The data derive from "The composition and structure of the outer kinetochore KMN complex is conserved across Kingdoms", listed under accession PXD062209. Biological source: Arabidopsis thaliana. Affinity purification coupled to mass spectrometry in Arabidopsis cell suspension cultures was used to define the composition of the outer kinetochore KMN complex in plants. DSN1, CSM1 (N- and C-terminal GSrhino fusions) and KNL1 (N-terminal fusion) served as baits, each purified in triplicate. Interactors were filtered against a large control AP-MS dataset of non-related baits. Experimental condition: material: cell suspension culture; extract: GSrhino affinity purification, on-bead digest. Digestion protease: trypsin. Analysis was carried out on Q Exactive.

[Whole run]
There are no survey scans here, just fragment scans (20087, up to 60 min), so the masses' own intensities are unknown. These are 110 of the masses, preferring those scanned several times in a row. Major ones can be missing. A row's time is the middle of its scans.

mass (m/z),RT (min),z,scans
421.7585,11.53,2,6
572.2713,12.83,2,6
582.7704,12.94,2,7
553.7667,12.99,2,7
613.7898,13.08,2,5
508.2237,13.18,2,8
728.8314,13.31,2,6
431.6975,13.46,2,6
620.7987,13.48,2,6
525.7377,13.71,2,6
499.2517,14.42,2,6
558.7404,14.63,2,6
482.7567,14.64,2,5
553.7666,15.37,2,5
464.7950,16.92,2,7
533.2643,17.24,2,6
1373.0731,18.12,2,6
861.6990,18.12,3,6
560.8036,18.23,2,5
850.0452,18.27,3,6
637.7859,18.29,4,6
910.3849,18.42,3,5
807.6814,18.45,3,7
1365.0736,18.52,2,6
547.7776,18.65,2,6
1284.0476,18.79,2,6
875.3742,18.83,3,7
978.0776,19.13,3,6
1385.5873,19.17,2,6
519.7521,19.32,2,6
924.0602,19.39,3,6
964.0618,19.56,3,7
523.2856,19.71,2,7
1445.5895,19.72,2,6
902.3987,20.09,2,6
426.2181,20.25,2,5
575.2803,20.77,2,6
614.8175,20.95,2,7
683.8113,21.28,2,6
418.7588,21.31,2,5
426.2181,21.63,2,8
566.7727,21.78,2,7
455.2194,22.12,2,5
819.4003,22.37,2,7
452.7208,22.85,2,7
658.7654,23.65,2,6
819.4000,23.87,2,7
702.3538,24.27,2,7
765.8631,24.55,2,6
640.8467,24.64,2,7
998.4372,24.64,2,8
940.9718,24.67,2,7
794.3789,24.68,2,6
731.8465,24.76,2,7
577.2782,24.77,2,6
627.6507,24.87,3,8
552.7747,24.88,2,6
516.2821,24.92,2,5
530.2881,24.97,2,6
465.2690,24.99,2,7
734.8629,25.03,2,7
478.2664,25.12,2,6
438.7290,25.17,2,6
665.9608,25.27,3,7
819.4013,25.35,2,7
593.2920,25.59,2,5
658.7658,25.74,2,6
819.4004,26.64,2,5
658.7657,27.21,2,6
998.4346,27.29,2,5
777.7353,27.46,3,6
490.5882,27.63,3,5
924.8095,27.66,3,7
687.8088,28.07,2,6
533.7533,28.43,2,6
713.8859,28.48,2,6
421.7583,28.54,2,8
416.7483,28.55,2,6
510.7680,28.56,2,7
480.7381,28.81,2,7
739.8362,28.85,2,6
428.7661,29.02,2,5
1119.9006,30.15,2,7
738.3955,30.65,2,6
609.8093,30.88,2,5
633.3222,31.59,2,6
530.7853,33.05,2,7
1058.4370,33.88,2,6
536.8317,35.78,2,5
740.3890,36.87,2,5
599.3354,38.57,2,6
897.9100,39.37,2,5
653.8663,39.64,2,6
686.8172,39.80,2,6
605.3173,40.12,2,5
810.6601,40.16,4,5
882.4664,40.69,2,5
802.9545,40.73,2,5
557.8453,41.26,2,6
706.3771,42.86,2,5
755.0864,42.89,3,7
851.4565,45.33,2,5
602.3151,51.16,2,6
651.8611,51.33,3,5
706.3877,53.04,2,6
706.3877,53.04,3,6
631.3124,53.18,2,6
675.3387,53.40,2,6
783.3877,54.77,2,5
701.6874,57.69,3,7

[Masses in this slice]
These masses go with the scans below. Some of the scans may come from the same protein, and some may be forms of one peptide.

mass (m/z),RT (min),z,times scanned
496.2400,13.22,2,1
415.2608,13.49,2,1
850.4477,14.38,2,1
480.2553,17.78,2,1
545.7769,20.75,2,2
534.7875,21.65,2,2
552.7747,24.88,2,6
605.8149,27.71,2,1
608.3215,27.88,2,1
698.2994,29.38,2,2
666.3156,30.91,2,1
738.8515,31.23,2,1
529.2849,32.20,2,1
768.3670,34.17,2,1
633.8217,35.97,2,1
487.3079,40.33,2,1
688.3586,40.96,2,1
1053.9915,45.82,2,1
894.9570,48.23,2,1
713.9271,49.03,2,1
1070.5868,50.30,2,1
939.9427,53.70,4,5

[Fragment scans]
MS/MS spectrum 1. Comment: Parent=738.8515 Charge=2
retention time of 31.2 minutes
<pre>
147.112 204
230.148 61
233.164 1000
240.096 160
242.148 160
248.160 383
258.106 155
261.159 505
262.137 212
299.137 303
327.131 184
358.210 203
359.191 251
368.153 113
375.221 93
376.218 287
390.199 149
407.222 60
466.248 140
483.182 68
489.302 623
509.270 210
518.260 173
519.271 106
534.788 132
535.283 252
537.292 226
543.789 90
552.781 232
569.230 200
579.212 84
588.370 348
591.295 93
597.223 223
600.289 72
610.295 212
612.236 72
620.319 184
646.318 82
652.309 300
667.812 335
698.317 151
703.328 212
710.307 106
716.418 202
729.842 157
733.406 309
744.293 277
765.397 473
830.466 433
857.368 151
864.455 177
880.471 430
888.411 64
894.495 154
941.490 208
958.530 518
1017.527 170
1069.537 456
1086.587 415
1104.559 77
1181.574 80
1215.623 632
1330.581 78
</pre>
Proposed peptides:
- AADDSHFLTGSLDK 0.99
Peak labels: 880.471 -> y8, 667.812 -> y12++, 733.406 -> y7, 744.293 -> b7, 359.191 -> LTGS internal, 552.781 -> y10++, 597.223 -> b6, 610.295 -> y11++, 262.137 -> y2, 703.328 -> y13++, 509.270 -> y9++, 147.112 -> y1, 569.230 -> a6, 620.319 -> y6, 1017.527 -> y9, 240.096 -> b3-H2O, 729.842 -> p-H2O++, 258.106 -> b3, 857.368 -> b8, 519.271 -> y5, 375.221 -> y3, 579.212 -> b6-H2O, 1330.581 -> b13, 1104.559 -> y10
Likely co-fragmented peptide: FLEQQNQVLQTK [z=2] - 248.160 -> y2, 261.159 -> b2, 376.218 -> y3, 390.199 -> b3, 489.302 -> y4, 518.260 -> b4, 588.370 -> y5, 646.318 -> b5, 830.466 -> y7, 888.411 -> b7, 958.530 -> y8, 1086.587 -> y9, 1215.623 -> y10

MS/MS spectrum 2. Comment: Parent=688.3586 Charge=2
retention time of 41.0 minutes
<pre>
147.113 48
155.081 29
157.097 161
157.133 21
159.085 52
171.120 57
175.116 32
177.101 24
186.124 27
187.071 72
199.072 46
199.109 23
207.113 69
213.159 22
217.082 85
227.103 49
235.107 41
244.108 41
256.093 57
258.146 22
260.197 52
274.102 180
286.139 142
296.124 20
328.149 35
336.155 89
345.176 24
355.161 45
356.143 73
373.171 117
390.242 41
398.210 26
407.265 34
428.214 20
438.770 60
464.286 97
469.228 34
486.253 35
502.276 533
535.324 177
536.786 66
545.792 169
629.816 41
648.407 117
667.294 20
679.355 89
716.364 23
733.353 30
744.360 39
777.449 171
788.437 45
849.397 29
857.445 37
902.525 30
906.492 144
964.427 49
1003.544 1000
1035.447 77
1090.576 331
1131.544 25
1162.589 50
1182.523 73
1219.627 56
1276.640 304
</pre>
Proposed peptides:
- VGESPEEIAGFLK 0.99
Peak labels: 1003.544 -> y9, 502.276 -> y9++, 1090.576 -> y10, 1276.640 -> y12, 274.102 -> GES internal, 535.324 -> y5, 777.449 -> y7, 545.792 -> y10++, 157.097 -> b2, 906.492 -> y8, 286.139 -> b3, 373.171 -> b4, 648.407 -> y6, 464.286 -> y4, 679.355 -> p-H2O++, 217.082 -> ES internal, 356.143 -> PEE internal, 187.071 -> GE internal, 536.786 -> y10-H2O++, 256.093 -> GES-H2O internal, 1219.627 -> y11, 260.197 -> y2, 227.103 -> PE internal, 147.113 -> y1, 199.072 -> ES-H2O internal, 355.161 -> b4-H2O, 629.816 -> y12-H2O++, 390.242 -> y3-NH3, 407.265 -> y3, 469.228 -> PEEI internal, 345.176 -> a4, 199.109 -> PE-CO internal, 258.146 -> a3

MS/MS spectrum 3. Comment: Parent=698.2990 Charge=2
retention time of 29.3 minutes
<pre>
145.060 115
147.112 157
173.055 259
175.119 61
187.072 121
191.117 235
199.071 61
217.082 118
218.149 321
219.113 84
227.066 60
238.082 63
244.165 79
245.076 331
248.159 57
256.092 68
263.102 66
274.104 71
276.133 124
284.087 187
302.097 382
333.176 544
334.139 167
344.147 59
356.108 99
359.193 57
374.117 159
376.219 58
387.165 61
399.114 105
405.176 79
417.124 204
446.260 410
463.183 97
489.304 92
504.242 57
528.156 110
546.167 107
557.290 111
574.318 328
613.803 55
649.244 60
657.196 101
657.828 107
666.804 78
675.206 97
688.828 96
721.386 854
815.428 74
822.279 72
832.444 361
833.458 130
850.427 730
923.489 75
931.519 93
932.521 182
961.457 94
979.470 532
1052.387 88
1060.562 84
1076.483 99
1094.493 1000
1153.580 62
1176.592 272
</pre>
Proposed peptides:
- DGEDEEFQIDAK 0.99
Peak labels: 1094.493 -> y9, 721.386 -> y6, 850.427 -> y7, 333.176 -> y3, 979.470 -> y8, 446.260 -> y4, 302.097 -> b3, 245.076 -> ED internal, 574.318 -> y5, 218.149 -> y2, 173.055 -> b2, 417.124 -> b4, 284.087 -> b3-H2O, 374.117 -> EDE internal, 147.112 -> y1, 276.133 -> FQ internal, 187.072 -> GE internal, 217.082 -> ED-CO internal, 145.060 -> a2, 557.290 -> y5-NH3, 528.156 -> b5-H2O, 546.167 -> b5, 399.114 -> b4-H2O, 657.196 -> b6-H2O, 356.108 -> EDE-H2O internal, 1076.483 -> y9-H2O, 675.206 -> b6, 961.457 -> y8-H2O, 405.176 -> EFQ internal, 822.279 -> b7, 274.104 -> a3, 387.165 -> EFQ-H2O internal, 227.066 -> ED-H2O internal, 504.242 -> FQID internal

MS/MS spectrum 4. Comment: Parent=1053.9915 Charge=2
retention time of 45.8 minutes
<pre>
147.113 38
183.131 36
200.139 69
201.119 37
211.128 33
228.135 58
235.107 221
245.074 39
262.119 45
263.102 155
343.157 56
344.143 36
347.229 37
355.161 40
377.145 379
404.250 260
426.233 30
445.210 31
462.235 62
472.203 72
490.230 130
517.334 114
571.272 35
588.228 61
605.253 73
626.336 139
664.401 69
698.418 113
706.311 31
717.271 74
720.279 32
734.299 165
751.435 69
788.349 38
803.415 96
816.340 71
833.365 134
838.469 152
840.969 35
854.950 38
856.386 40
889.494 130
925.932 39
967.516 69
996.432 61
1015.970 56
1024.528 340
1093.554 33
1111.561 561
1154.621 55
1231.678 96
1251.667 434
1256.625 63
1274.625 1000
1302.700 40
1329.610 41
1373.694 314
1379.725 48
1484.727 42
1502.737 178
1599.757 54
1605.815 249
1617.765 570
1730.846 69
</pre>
Proposed peptides:
- DFNIDEVYSGESSFIGSLK 0.90
Peak labels: 1274.625 -> y12, 1617.765 -> y15, 1111.561 -> y11, 377.145 -> b3, 1024.528 -> y10, 1373.694 -> y13, 404.250 -> y4, 235.107 -> a2, 1502.737 -> y14, 734.299 -> b6, 263.102 -> b2, 838.469 -> y8, 833.365 -> b7, 490.230 -> b4, 517.334 -> y5, 717.271 -> b6-NH3, 605.253 -> b5, 472.203 -> NIDE internal, 816.340 -> b7-NH3, 664.401 -> y6, 200.139 -> NI-CO internal, 1730.846 -> y16, 967.516 -> y9, 751.435 -> y7, 1256.625 -> y12-H2O, 462.235 -> a4, 588.228 -> b5-NH3, 996.432 -> b8, 228.135 -> NI internal, 1599.757 -> y15-H2O, 262.119 -> FN internal, 1484.727 -> y14-H2O, 147.113 -> y1, 347.229 -> y3, 344.143 -> DEV internal, 1093.554 -> y11-H2O

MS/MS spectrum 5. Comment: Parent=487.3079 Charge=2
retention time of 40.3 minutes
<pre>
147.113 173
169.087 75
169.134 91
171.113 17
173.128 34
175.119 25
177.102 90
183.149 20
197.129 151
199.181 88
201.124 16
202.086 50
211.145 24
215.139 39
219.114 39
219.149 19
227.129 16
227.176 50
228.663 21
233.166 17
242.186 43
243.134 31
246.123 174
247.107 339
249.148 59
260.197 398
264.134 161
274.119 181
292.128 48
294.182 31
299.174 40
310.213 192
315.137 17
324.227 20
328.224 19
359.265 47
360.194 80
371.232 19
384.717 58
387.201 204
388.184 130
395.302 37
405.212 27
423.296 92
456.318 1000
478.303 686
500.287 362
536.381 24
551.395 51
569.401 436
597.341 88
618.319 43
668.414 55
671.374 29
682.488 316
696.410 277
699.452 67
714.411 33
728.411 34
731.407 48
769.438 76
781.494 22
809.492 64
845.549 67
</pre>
Proposed peptides:
- QYILPVLK 0.99
Peak labels: 456.318 -> y4, 478.303 -> p-H2O++, 569.401 -> y5, 260.197 -> y2, 500.287 -> b4-H2O, 682.488 -> y6, 696.410 -> b6-H2O, 387.201 -> b3-H2O, 310.213 -> LPV internal, 274.119 -> b2-H2O, 147.113 -> y1, 264.134 -> a2, 197.129 -> PV internal, 388.184 -> b3-NH3, 423.296 -> ILPV internal, 169.134 -> PV-CO internal, 597.341 -> b5-H2O, 199.181 -> IL-CO internal, 845.549 -> y7, 809.492 -> b7-H2O, 227.176 -> IL internal, 292.128 -> b2, 359.265 -> y3, 242.186 -> y2-H2O, 714.411 -> b6, 405.212 -> b3, 211.145 -> LP internal, 228.663 -> y4++, 183.149 -> LP-CO internal, 324.227 -> ILP internal

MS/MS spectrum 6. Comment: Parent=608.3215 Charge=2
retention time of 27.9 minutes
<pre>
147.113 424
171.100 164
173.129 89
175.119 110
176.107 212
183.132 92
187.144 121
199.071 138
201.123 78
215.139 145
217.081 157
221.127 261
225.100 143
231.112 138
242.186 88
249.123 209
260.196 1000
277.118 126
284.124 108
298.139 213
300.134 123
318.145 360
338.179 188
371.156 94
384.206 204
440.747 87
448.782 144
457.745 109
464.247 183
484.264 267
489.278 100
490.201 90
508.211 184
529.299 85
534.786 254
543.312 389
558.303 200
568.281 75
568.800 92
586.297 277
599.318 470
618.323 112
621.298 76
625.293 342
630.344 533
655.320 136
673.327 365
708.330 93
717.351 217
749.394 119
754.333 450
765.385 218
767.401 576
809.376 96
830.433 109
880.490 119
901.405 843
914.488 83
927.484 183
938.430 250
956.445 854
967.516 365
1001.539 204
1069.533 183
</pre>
Proposed peptides:
- FTSLHSPADIK 0.99
Peak labels: 260.196 -> y2, 956.445 -> b9, 767.401 -> y7, 630.344 -> y6, 599.318 -> p-H2O++, 147.113 -> y1, 543.312 -> y5, 673.327 -> b6, 967.516 -> y9, 318.145 -> b3-H2O, 586.297 -> b5, 484.264 -> y9++, 221.127 -> a2, 534.786 -> y10++, 938.430 -> b9-H2O, 249.123 -> b2, 384.206 -> y7++, 558.303 -> a5, 338.179 -> SLH internal, 1069.533 -> b10, 231.112 -> b2-H2O, 655.320 -> b6-H2O, 749.394 -> y7-H2O, 880.490 -> y8, 284.124 -> PAD internal, 371.156 -> SPAD internal, 173.129 -> SL-CO internal, 242.186 -> y2-H2O, 440.747 -> y8++, 201.123 -> SL internal, 568.281 -> b5-H2O

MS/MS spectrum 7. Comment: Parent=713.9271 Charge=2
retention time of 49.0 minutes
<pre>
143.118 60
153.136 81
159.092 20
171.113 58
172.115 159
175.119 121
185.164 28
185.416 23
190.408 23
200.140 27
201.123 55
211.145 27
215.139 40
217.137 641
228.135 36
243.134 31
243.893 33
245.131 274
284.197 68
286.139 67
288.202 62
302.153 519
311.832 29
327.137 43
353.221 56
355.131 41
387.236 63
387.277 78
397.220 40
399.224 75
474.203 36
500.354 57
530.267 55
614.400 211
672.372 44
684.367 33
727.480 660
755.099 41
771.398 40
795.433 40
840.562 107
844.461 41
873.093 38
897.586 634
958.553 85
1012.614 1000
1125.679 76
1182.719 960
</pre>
Proposed peptides:
- MLGLDGILNIVIR 0.99
Peak labels: 1012.614 -> y9, 1182.719 -> y11, 727.480 -> y6, 217.137 -> a2, 897.586 -> y8, 302.153 -> b3, 245.131 -> b2, 614.400 -> y5, 175.119 -> y1, 840.562 -> y7, 399.224 -> LGLD internal, 284.197 -> LGL internal, 286.139 -> GLD internal, 288.202 -> y2, 143.118 -> LG-CO internal, 171.113 -> LG internal, 500.354 -> y4, 530.267 -> b5, 228.135 -> LN internal, 200.140 -> LN-CO internal

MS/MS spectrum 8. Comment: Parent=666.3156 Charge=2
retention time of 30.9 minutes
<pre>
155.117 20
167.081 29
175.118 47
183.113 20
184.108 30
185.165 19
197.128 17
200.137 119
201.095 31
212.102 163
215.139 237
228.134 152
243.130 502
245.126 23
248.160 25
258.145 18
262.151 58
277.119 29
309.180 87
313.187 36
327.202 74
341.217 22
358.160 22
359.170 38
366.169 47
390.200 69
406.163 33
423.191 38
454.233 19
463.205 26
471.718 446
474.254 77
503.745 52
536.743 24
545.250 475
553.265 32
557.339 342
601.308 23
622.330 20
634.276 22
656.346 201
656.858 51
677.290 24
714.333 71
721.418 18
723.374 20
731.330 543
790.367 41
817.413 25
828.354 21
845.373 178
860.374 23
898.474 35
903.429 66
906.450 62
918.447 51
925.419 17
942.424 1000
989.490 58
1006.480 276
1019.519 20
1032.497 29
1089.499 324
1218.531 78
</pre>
Proposed peptides:
- IEFPNPNEESR 0.99
Peak labels: 942.424 -> y8, 731.330 -> y6, 243.130 -> b2, 545.250 -> y9++, 471.718 -> y8++, 1089.499 -> y9, 215.139 -> a2, 845.373 -> y7, 212.102 -> PN internal, 1218.531 -> y10, 390.200 -> b3, 262.151 -> y2, 175.118 -> y1, 366.169 -> y6++, 359.170 -> FPN internal, 423.191 -> y7++, 184.108 -> PN-CO internal, 277.119 -> EF internal, 463.205 -> y8-NH3++, 536.743 -> y9-NH3++, 245.126 -> y2-NH3, 634.276 -> y5, 828.354 -> y7-NH3

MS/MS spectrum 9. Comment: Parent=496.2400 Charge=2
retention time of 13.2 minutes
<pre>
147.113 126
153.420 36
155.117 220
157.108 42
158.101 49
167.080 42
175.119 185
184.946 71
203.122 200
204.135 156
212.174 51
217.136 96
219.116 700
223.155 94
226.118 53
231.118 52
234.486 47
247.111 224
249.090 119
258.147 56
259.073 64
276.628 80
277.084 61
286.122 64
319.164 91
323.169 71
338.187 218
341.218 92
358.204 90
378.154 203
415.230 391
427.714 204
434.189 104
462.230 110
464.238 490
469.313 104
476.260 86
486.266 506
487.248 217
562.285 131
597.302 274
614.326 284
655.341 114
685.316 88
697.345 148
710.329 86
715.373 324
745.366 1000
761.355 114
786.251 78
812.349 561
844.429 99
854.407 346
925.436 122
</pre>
Proposed peptides:
- M[Oxidation]VMQAGPNK 0.99
Peak labels: 745.366 -> y7, 219.116 -> a2, 486.266 -> y5, 464.238 -> p-CH4SO++, 415.230 -> y4, 614.326 -> y6, 597.302 -> y6-NH3, 247.111 -> b2, 378.154 -> b3, 203.122 -> VM-CO internal, 147.113 -> y1, 844.429 -> y8, 358.204 -> y3, 226.118 -> AGP internal, 231.118 -> VM internal

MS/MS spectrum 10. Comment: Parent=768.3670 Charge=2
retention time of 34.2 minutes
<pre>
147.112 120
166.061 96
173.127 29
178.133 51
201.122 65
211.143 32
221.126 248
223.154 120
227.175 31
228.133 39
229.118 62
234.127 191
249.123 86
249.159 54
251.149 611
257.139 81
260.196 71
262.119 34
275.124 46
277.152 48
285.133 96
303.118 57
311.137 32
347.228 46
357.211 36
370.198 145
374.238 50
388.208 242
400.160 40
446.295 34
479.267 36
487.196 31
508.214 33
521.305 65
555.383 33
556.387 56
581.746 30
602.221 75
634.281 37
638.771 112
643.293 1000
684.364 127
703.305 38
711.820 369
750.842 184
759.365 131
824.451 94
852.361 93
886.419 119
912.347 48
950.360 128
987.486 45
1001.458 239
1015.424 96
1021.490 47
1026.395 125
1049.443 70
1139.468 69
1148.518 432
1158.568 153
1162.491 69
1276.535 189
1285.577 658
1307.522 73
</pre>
Proposed peptides:
- LHHFDSDYFNIK 0.99
Peak labels: 643.293 -> y10++, 1285.577 -> y10, 251.149 -> b2, 1148.518 -> y9, 711.820 -> y11++, 388.208 -> b3, 1001.458 -> y8, 1276.535 -> b10, 370.198 -> b3-H2O, 759.365 -> p-H2O++, 684.364 -> y5, 147.112 -> y1, 223.154 -> a2, 886.419 -> y7, 638.771 -> b10++, 1015.424 -> b8, 285.133 -> HF internal, 852.361 -> b7, 257.139 -> HF-CO internal, 260.196 -> y2, 1162.491 -> b9, 521.305 -> y4, 374.238 -> y3, 275.124 -> HH internal, 400.160 -> HFD internal, 228.133 -> NI internal, 703.305 -> y11-NH3++, 634.281 -> y10-H2O++, 357.211 -> y3-NH3, 262.119 -> FN internal, 508.214 -> b8++, 311.137 -> YF internal, 581.746 -> b9++

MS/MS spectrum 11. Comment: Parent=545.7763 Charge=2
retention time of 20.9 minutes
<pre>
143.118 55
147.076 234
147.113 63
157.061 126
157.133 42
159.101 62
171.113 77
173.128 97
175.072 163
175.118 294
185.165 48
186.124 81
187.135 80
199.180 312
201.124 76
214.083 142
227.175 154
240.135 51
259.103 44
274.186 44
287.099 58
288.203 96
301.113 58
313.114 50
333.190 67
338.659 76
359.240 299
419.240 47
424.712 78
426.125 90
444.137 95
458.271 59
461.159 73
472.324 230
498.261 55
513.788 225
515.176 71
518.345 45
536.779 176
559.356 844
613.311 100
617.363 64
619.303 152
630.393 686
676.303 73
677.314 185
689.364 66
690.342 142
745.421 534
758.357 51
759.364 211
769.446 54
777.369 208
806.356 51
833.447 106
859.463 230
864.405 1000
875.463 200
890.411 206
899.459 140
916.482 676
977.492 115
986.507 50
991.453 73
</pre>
Proposed peptides:
- SSGNDASIALR 0.99
Peak labels: 559.356 -> y5, 630.393 -> y6, 916.482 -> y9, 745.421 -> y7, 359.240 -> y3, 175.118 -> y1, 147.076 -> a2, 472.324 -> y4, 859.463 -> y8, 175.072 -> b2, 214.083 -> b3-H2O, 899.459 -> y9-NH3, 157.061 -> b2-H2O, 173.128 -> SI-CO internal, 288.203 -> y2, 444.137 -> b5-NH3, 201.124 -> SI internal, 461.159 -> b5, 515.176 -> b6-NH3, 287.099 -> GND internal, 301.113 -> NDA internal, 259.103 -> SGN internal

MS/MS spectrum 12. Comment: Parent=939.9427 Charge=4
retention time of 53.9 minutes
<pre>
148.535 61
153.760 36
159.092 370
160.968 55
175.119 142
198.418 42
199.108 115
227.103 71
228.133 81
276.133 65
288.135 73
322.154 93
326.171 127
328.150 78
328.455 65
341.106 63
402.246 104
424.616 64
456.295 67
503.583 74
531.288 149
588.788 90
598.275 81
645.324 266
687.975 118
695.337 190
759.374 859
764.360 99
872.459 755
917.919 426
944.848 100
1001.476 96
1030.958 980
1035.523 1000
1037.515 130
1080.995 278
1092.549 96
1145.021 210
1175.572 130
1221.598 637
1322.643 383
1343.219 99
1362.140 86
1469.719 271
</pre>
Proposed peptides: no confident match

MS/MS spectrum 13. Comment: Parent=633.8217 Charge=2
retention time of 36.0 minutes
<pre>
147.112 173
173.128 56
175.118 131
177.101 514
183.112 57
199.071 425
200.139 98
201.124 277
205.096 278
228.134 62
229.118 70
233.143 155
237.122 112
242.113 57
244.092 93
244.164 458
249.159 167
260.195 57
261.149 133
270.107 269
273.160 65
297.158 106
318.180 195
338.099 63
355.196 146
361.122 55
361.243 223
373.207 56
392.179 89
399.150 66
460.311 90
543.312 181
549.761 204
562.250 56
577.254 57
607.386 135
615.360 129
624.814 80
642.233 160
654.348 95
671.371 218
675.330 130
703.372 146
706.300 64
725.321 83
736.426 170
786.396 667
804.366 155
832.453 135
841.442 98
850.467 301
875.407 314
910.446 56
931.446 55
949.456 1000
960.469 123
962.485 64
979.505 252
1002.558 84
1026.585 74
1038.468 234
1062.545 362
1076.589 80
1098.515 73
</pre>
Proposed peptides:
- GFLYDQGLEPK 0.99
Peak labels: 949.456 -> y8, 786.396 -> y7, 177.101 -> a2, 244.164 -> y2, 1062.545 -> y9, 205.096 -> b2, 671.371 -> y6, 318.180 -> b3, 543.312 -> y5, 147.112 -> y1, 355.196 -> y3-H2O, 654.348 -> y6-NH3, 244.092 -> DQ internal, 392.179 -> LYD internal, 624.814 -> p-H2O++, 373.207 -> y3, 931.446 -> y8-H2O

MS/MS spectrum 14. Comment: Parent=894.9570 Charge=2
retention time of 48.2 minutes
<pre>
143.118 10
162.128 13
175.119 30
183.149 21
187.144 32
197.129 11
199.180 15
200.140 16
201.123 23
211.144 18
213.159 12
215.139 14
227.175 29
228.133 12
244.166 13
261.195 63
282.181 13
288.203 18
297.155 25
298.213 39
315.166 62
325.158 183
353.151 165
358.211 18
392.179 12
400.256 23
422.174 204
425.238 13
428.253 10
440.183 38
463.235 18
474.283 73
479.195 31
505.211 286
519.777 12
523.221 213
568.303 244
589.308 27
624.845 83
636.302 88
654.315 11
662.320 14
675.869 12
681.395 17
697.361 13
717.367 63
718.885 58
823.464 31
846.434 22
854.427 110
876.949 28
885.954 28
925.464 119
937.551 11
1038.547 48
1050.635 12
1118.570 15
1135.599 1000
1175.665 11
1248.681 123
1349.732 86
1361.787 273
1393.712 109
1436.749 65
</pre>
Proposed peptides: no peptide assigned

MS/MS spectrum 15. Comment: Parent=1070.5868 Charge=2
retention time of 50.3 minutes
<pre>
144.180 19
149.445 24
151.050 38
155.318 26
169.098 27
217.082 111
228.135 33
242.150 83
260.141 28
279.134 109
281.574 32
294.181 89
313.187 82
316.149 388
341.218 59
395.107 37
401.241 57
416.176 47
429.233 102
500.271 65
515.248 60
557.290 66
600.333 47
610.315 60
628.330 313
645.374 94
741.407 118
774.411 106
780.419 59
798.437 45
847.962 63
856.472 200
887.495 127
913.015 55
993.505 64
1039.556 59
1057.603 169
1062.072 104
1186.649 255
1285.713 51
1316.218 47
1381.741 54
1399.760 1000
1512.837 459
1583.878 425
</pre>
Proposed peptides:
- TDVIQALGGVEGILEHTLFK 0.99
Peak labels: 1399.760 -> y13, 1512.837 -> y14, 1583.878 -> y15, 316.149 -> b3, 628.330 -> b6, 1186.649 -> y10, 856.472 -> y16++, 1057.603 -> y9, 887.495 -> y7, 741.407 -> b7, 217.082 -> b2, 774.411 -> y6, 1062.072 -> p-NH3++, 429.233 -> b4, 645.374 -> y5, 294.181 -> y2, 242.150 -> IQ internal, 313.187 -> IQA internal, 557.290 -> b5, 847.962 -> y16-NH3++, 610.315 -> b6-H2O, 341.218 -> VIQ internal, 780.419 -> b8-H2O, 401.241 -> a4, 913.015 -> y17++, 1381.741 -> y13-H2O, 1285.713 -> y11, 600.333 -> a6, 798.437 -> b8, 228.135 -> LGG internal

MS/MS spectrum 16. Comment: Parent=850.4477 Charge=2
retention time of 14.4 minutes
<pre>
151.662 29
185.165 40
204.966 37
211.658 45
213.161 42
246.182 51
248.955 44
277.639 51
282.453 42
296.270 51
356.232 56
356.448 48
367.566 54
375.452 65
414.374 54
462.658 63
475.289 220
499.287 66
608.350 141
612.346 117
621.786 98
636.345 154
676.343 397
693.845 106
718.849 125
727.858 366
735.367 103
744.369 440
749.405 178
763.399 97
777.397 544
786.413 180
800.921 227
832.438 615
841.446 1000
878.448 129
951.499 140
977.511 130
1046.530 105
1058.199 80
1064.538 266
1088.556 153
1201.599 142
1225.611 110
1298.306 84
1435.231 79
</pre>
Proposed peptides:
- VLTNAHSVEHHTQVK 0.99
Peak labels: 841.446 -> p-H2O++, 777.397 -> b14++, 744.369 -> y13++, 727.858 -> b13++, 1064.538 -> y9, 800.921 -> y14++, 475.289 -> y4, 749.405 -> y6, 636.345 -> b6, 1088.556 -> b10, 1201.599 -> y10, 608.350 -> a6, 951.499 -> b9, 977.511 -> y8, 878.448 -> y7, 718.849 -> b13-H2O++, 612.346 -> y5, 1225.611 -> b11, 693.845 -> y12++, 1046.530 -> y9-H2O, 735.367 -> y13-H2O++, 499.287 -> b5, 356.232 -> y3-H2O, 246.182 -> y2, 213.161 -> b2, 185.165 -> a2

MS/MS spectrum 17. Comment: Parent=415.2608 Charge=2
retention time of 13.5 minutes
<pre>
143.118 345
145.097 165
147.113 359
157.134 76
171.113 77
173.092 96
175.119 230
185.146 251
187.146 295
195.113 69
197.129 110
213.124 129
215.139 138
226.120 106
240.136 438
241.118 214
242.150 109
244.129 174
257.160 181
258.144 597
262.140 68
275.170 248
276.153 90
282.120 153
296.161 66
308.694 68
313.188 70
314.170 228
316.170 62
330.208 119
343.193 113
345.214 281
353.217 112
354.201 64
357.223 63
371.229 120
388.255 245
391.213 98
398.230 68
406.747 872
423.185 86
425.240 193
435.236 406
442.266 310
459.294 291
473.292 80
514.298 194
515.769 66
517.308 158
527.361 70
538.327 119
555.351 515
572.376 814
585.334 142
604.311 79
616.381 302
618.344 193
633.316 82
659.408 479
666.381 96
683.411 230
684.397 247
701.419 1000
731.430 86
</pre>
Proposed peptides:
- KEIALQK 0.99
Peak labels: 701.419 -> y6, 406.747 -> p-NH3++, 572.376 -> y5, 258.144 -> b2, 555.351 -> b5, 240.136 -> b2-H2O, 147.113 -> y1, 442.266 -> b4, 459.294 -> y4, 275.170 -> y2, 684.397 -> y6-NH3, 388.255 -> y3, 683.411 -> b6, 314.170 -> EIA internal, 241.118 -> b2-NH3, 425.240 -> b4-NH3, 257.160 -> y2-H2O, 213.124 -> b4-NH3++, 371.229 -> b3, 538.327 -> b5-NH3, 353.217 -> b3-H2O, 242.150 -> LQ internal, 666.381 -> b6-NH3, 313.188 -> ALQ internal, 296.161 -> EIA-H2O internal, 354.201 -> b3-NH3

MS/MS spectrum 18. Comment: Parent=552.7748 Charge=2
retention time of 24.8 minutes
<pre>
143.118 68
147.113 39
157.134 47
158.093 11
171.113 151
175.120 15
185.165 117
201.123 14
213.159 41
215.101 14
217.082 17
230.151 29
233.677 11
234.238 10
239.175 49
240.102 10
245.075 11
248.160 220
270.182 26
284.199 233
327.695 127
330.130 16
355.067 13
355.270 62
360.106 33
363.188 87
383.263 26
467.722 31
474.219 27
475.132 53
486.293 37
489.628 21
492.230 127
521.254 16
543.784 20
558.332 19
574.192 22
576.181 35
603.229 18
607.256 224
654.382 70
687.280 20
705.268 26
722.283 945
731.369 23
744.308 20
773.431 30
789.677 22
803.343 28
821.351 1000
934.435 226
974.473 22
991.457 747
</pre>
Proposed peptides:
- LGLVDDEDTK 0.99
Peak labels: 821.351 -> y7, 722.283 -> y6, 991.457 -> y9, 284.199 -> b3, 934.435 -> y8, 607.256 -> y5, 248.160 -> y2, 171.113 -> b2, 492.230 -> y4, 185.165 -> LV-CO internal, 363.188 -> y3, 143.118 -> a2, 355.270 -> a4, 475.132 -> DDED internal, 213.159 -> LV internal, 147.113 -> y1, 360.106 -> DDE internal, 467.722 -> y8++, 230.151 -> y2-H2O, 803.343 -> y7-H2O, 474.219 -> y4-H2O, 383.263 -> b4, 270.182 -> GLV internal, 217.082 -> DT internal, 330.130 -> VDD internal, 215.101 -> VD internal, 245.075 -> DE internal

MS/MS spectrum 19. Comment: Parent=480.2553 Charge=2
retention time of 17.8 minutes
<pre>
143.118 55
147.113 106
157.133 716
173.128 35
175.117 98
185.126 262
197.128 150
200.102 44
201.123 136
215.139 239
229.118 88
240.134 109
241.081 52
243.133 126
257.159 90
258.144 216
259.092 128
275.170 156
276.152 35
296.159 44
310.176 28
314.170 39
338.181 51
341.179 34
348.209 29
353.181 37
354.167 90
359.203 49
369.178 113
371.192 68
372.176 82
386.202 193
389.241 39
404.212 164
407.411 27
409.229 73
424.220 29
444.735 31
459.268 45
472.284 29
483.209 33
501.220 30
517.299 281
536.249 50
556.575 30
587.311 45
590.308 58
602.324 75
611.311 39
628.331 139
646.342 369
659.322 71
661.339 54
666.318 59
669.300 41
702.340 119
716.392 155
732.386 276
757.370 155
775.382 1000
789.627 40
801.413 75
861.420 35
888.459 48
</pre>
Proposed peptides:
- ALEEIEQK 0.99
Peak labels: 775.382 -> y6, 157.133 -> a2, 646.342 -> y5, 517.299 -> y4, 185.126 -> b2, 215.139 -> LE-CO internal, 258.144 -> y2-NH3, 386.202 -> y3-H2O, 404.212 -> y3, 275.170 -> y2, 757.370 -> y6-H2O, 628.331 -> y5-H2O, 259.092 -> EE internal, 243.133 -> LE internal, 147.113 -> y1, 257.159 -> y2-H2O, 354.167 -> LEE-H2O internal, 372.176 -> LEE internal, 371.192 -> IEQ internal, 241.081 -> EE-H2O internal, 888.459 -> y7, 296.159 -> b3-H2O, 314.170 -> b3, 353.181 -> IEQ-H2O internal, 444.735 -> y7++, 501.220 -> EEIE internal

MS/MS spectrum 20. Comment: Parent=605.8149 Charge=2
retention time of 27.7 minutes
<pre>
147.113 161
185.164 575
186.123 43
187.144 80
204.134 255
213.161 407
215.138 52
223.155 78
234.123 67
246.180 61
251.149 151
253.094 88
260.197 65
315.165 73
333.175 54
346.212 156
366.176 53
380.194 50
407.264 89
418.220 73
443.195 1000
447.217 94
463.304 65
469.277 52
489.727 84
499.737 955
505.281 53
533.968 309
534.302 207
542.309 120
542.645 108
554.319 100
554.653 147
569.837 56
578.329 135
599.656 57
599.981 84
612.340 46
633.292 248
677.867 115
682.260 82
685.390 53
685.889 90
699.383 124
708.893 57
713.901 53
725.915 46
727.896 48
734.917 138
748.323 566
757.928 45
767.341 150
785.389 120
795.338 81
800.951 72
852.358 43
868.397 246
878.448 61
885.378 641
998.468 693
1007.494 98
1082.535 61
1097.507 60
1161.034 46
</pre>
Proposed peptides:
- IVLHDWNEGK 0.99
Peak labels: 443.195 -> y7++, 499.737 -> y8++, 998.468 -> y8, 885.378 -> y7, 185.164 -> a2, 748.323 -> y6, 213.161 -> b2, 204.134 -> y2, 633.292 -> y5, 147.113 -> y1, 251.149 -> LH internal, 578.329 -> b5, 1007.494 -> b8, 447.217 -> y4, 253.094 -> HD internal, 223.155 -> LH-CO internal, 315.165 -> y3-H2O, 463.304 -> b4, 878.448 -> b7, 333.175 -> y3, 366.176 -> LHD internal, 186.123 -> y2-H2O

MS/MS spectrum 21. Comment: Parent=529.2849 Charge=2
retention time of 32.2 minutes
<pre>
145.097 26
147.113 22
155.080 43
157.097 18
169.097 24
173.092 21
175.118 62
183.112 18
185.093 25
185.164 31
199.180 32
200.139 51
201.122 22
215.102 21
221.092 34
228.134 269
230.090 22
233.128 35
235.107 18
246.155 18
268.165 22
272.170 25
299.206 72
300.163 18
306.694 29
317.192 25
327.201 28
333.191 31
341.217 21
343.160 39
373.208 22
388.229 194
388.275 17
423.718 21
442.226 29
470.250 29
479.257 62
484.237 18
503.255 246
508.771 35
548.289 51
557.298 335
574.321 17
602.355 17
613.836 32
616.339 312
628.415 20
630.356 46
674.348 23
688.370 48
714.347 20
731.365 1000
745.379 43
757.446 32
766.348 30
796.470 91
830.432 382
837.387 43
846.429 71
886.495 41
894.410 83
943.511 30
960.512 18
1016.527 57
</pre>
Proposed peptides:
- GGLVDIDAAAR 0.99
Peak labels: 731.365 -> y7, 830.432 -> y8, 616.339 -> y6, 228.134 -> b3, 503.255 -> y5, 388.229 -> y4, 299.206 -> a4, 175.118 -> y1, 200.139 -> a3, 943.511 -> y9, 442.226 -> b5, 327.201 -> b4, 317.192 -> y3, 215.102 -> VD internal, 246.155 -> y2, 300.163 -> y3-NH3

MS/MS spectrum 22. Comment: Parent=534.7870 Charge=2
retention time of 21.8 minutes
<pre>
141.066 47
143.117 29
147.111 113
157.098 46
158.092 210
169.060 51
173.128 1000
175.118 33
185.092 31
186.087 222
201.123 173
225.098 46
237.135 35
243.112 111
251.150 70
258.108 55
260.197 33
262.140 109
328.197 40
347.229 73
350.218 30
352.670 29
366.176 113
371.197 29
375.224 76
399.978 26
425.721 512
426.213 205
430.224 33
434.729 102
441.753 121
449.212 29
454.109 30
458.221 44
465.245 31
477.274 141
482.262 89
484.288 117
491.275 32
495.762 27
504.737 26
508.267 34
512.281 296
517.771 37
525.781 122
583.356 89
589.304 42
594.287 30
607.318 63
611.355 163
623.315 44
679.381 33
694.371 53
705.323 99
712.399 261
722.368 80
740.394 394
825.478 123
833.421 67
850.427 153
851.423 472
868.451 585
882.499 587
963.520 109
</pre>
Proposed peptides:
- SLQEVHLDK 0.99
Peak labels: 173.128 -> a2, 868.451 -> y7, 425.721 -> y7-H2O++, 851.423 -> y7-NH3, 740.394 -> y6, 512.281 -> y4, 426.213 -> y7-NH3++, 201.123 -> b2, 611.355 -> y5, 525.781 -> p-H2O++, 366.176 -> EVH internal, 147.111 -> y1, 963.520 -> y8-H2O, 262.140 -> y2, 434.729 -> y7++, 482.262 -> y8-H2O++, 375.224 -> y3, 251.150 -> HL internal, 258.108 -> QE internal, 458.221 -> b4, 237.135 -> VH internal, 491.275 -> y8++, 465.245 -> VHLD internal, 350.218 -> VHL internal
Likely co-fragmented peptide: NAGLEVHSLK [z=2] - 186.087 -> b2, 260.197 -> y2, 347.229 -> y3, 484.288 -> y4, 583.356 -> y5, 712.399 -> y6, 825.478 -> y7, 882.499 -> y8

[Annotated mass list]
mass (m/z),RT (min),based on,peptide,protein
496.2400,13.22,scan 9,M[Oxidation]VMQAGPNK,NSN1
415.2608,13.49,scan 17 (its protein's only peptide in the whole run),KEIALQK,RPS10 (rests on one peptide)
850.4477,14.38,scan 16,VLTNAHSVEHHTQVK,DEGP9
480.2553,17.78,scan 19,ALEEIEQK,NSN1
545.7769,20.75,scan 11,SSGNDASIALR,NSN1
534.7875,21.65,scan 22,SLQEVHLDK,NSN1
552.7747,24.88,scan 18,LGLVDDEDTK,NSN1
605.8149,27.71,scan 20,IVLHDWNEGK,NSN1
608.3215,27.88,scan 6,FTSLHSPADIK,BIG2 (or a close relative)
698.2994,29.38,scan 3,DGEDEEFQIDAK,NSN1
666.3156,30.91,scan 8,IEFPNPNEESR,hypothetical protein (A0A7G2FBV7) (or a close relative)
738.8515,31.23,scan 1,AADDSHFLTGSLDK,TIF3I1
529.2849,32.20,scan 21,GGLVDIDAAAR,NSN1
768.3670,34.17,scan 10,LHHFDSDYFNIK,TIF3I1
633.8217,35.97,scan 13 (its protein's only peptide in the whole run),GFLYDQGLEPK,LRP1 (rests on one peptide)
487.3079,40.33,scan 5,QYILPVLK,BIG2
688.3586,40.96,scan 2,VGESPEEIAGFLK,BIG2
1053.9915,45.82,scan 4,DFNIDEVYSGESSFIGSLK,NSN1
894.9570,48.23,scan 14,no label,-
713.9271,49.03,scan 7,MLGLDGILNIVIR,BIG2
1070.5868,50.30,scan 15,TDVIQALGGVEGILEHTLFK,PRP8A (or a close relative)
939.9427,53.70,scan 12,no label,-

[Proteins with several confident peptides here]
- Scans 1 and 10: 2 peptides of Eukaryotic translation initiation factor 3 subunit I (TIF3I1, Q38884). These scans cover residues 202-215 and 316-327 of its 328 residues.
- Scans 2, 5, 6 and 7: 4 peptides of Brefeldin A-inhibited guanine nucleotide-exchange protein 2 (BIG2, Q9LZX8). These scans cover residues 645-657, 819-831, 934-944 and 1011-1018 of its 1793 residues. 1 of the peptides could also come from a close relative.
- Scans 3, 4, 9, 11, 18, 19, 20, 21 and 22: 9 peptides of Guanine nucleotide-binding protein-like NSN1 (NSN1, Q9M8Z5). These scans cover residues 74-81, 94-103, 160-168, 290-298, 313-323, 379-399, 426-444 and 561-572 of its 582 residues.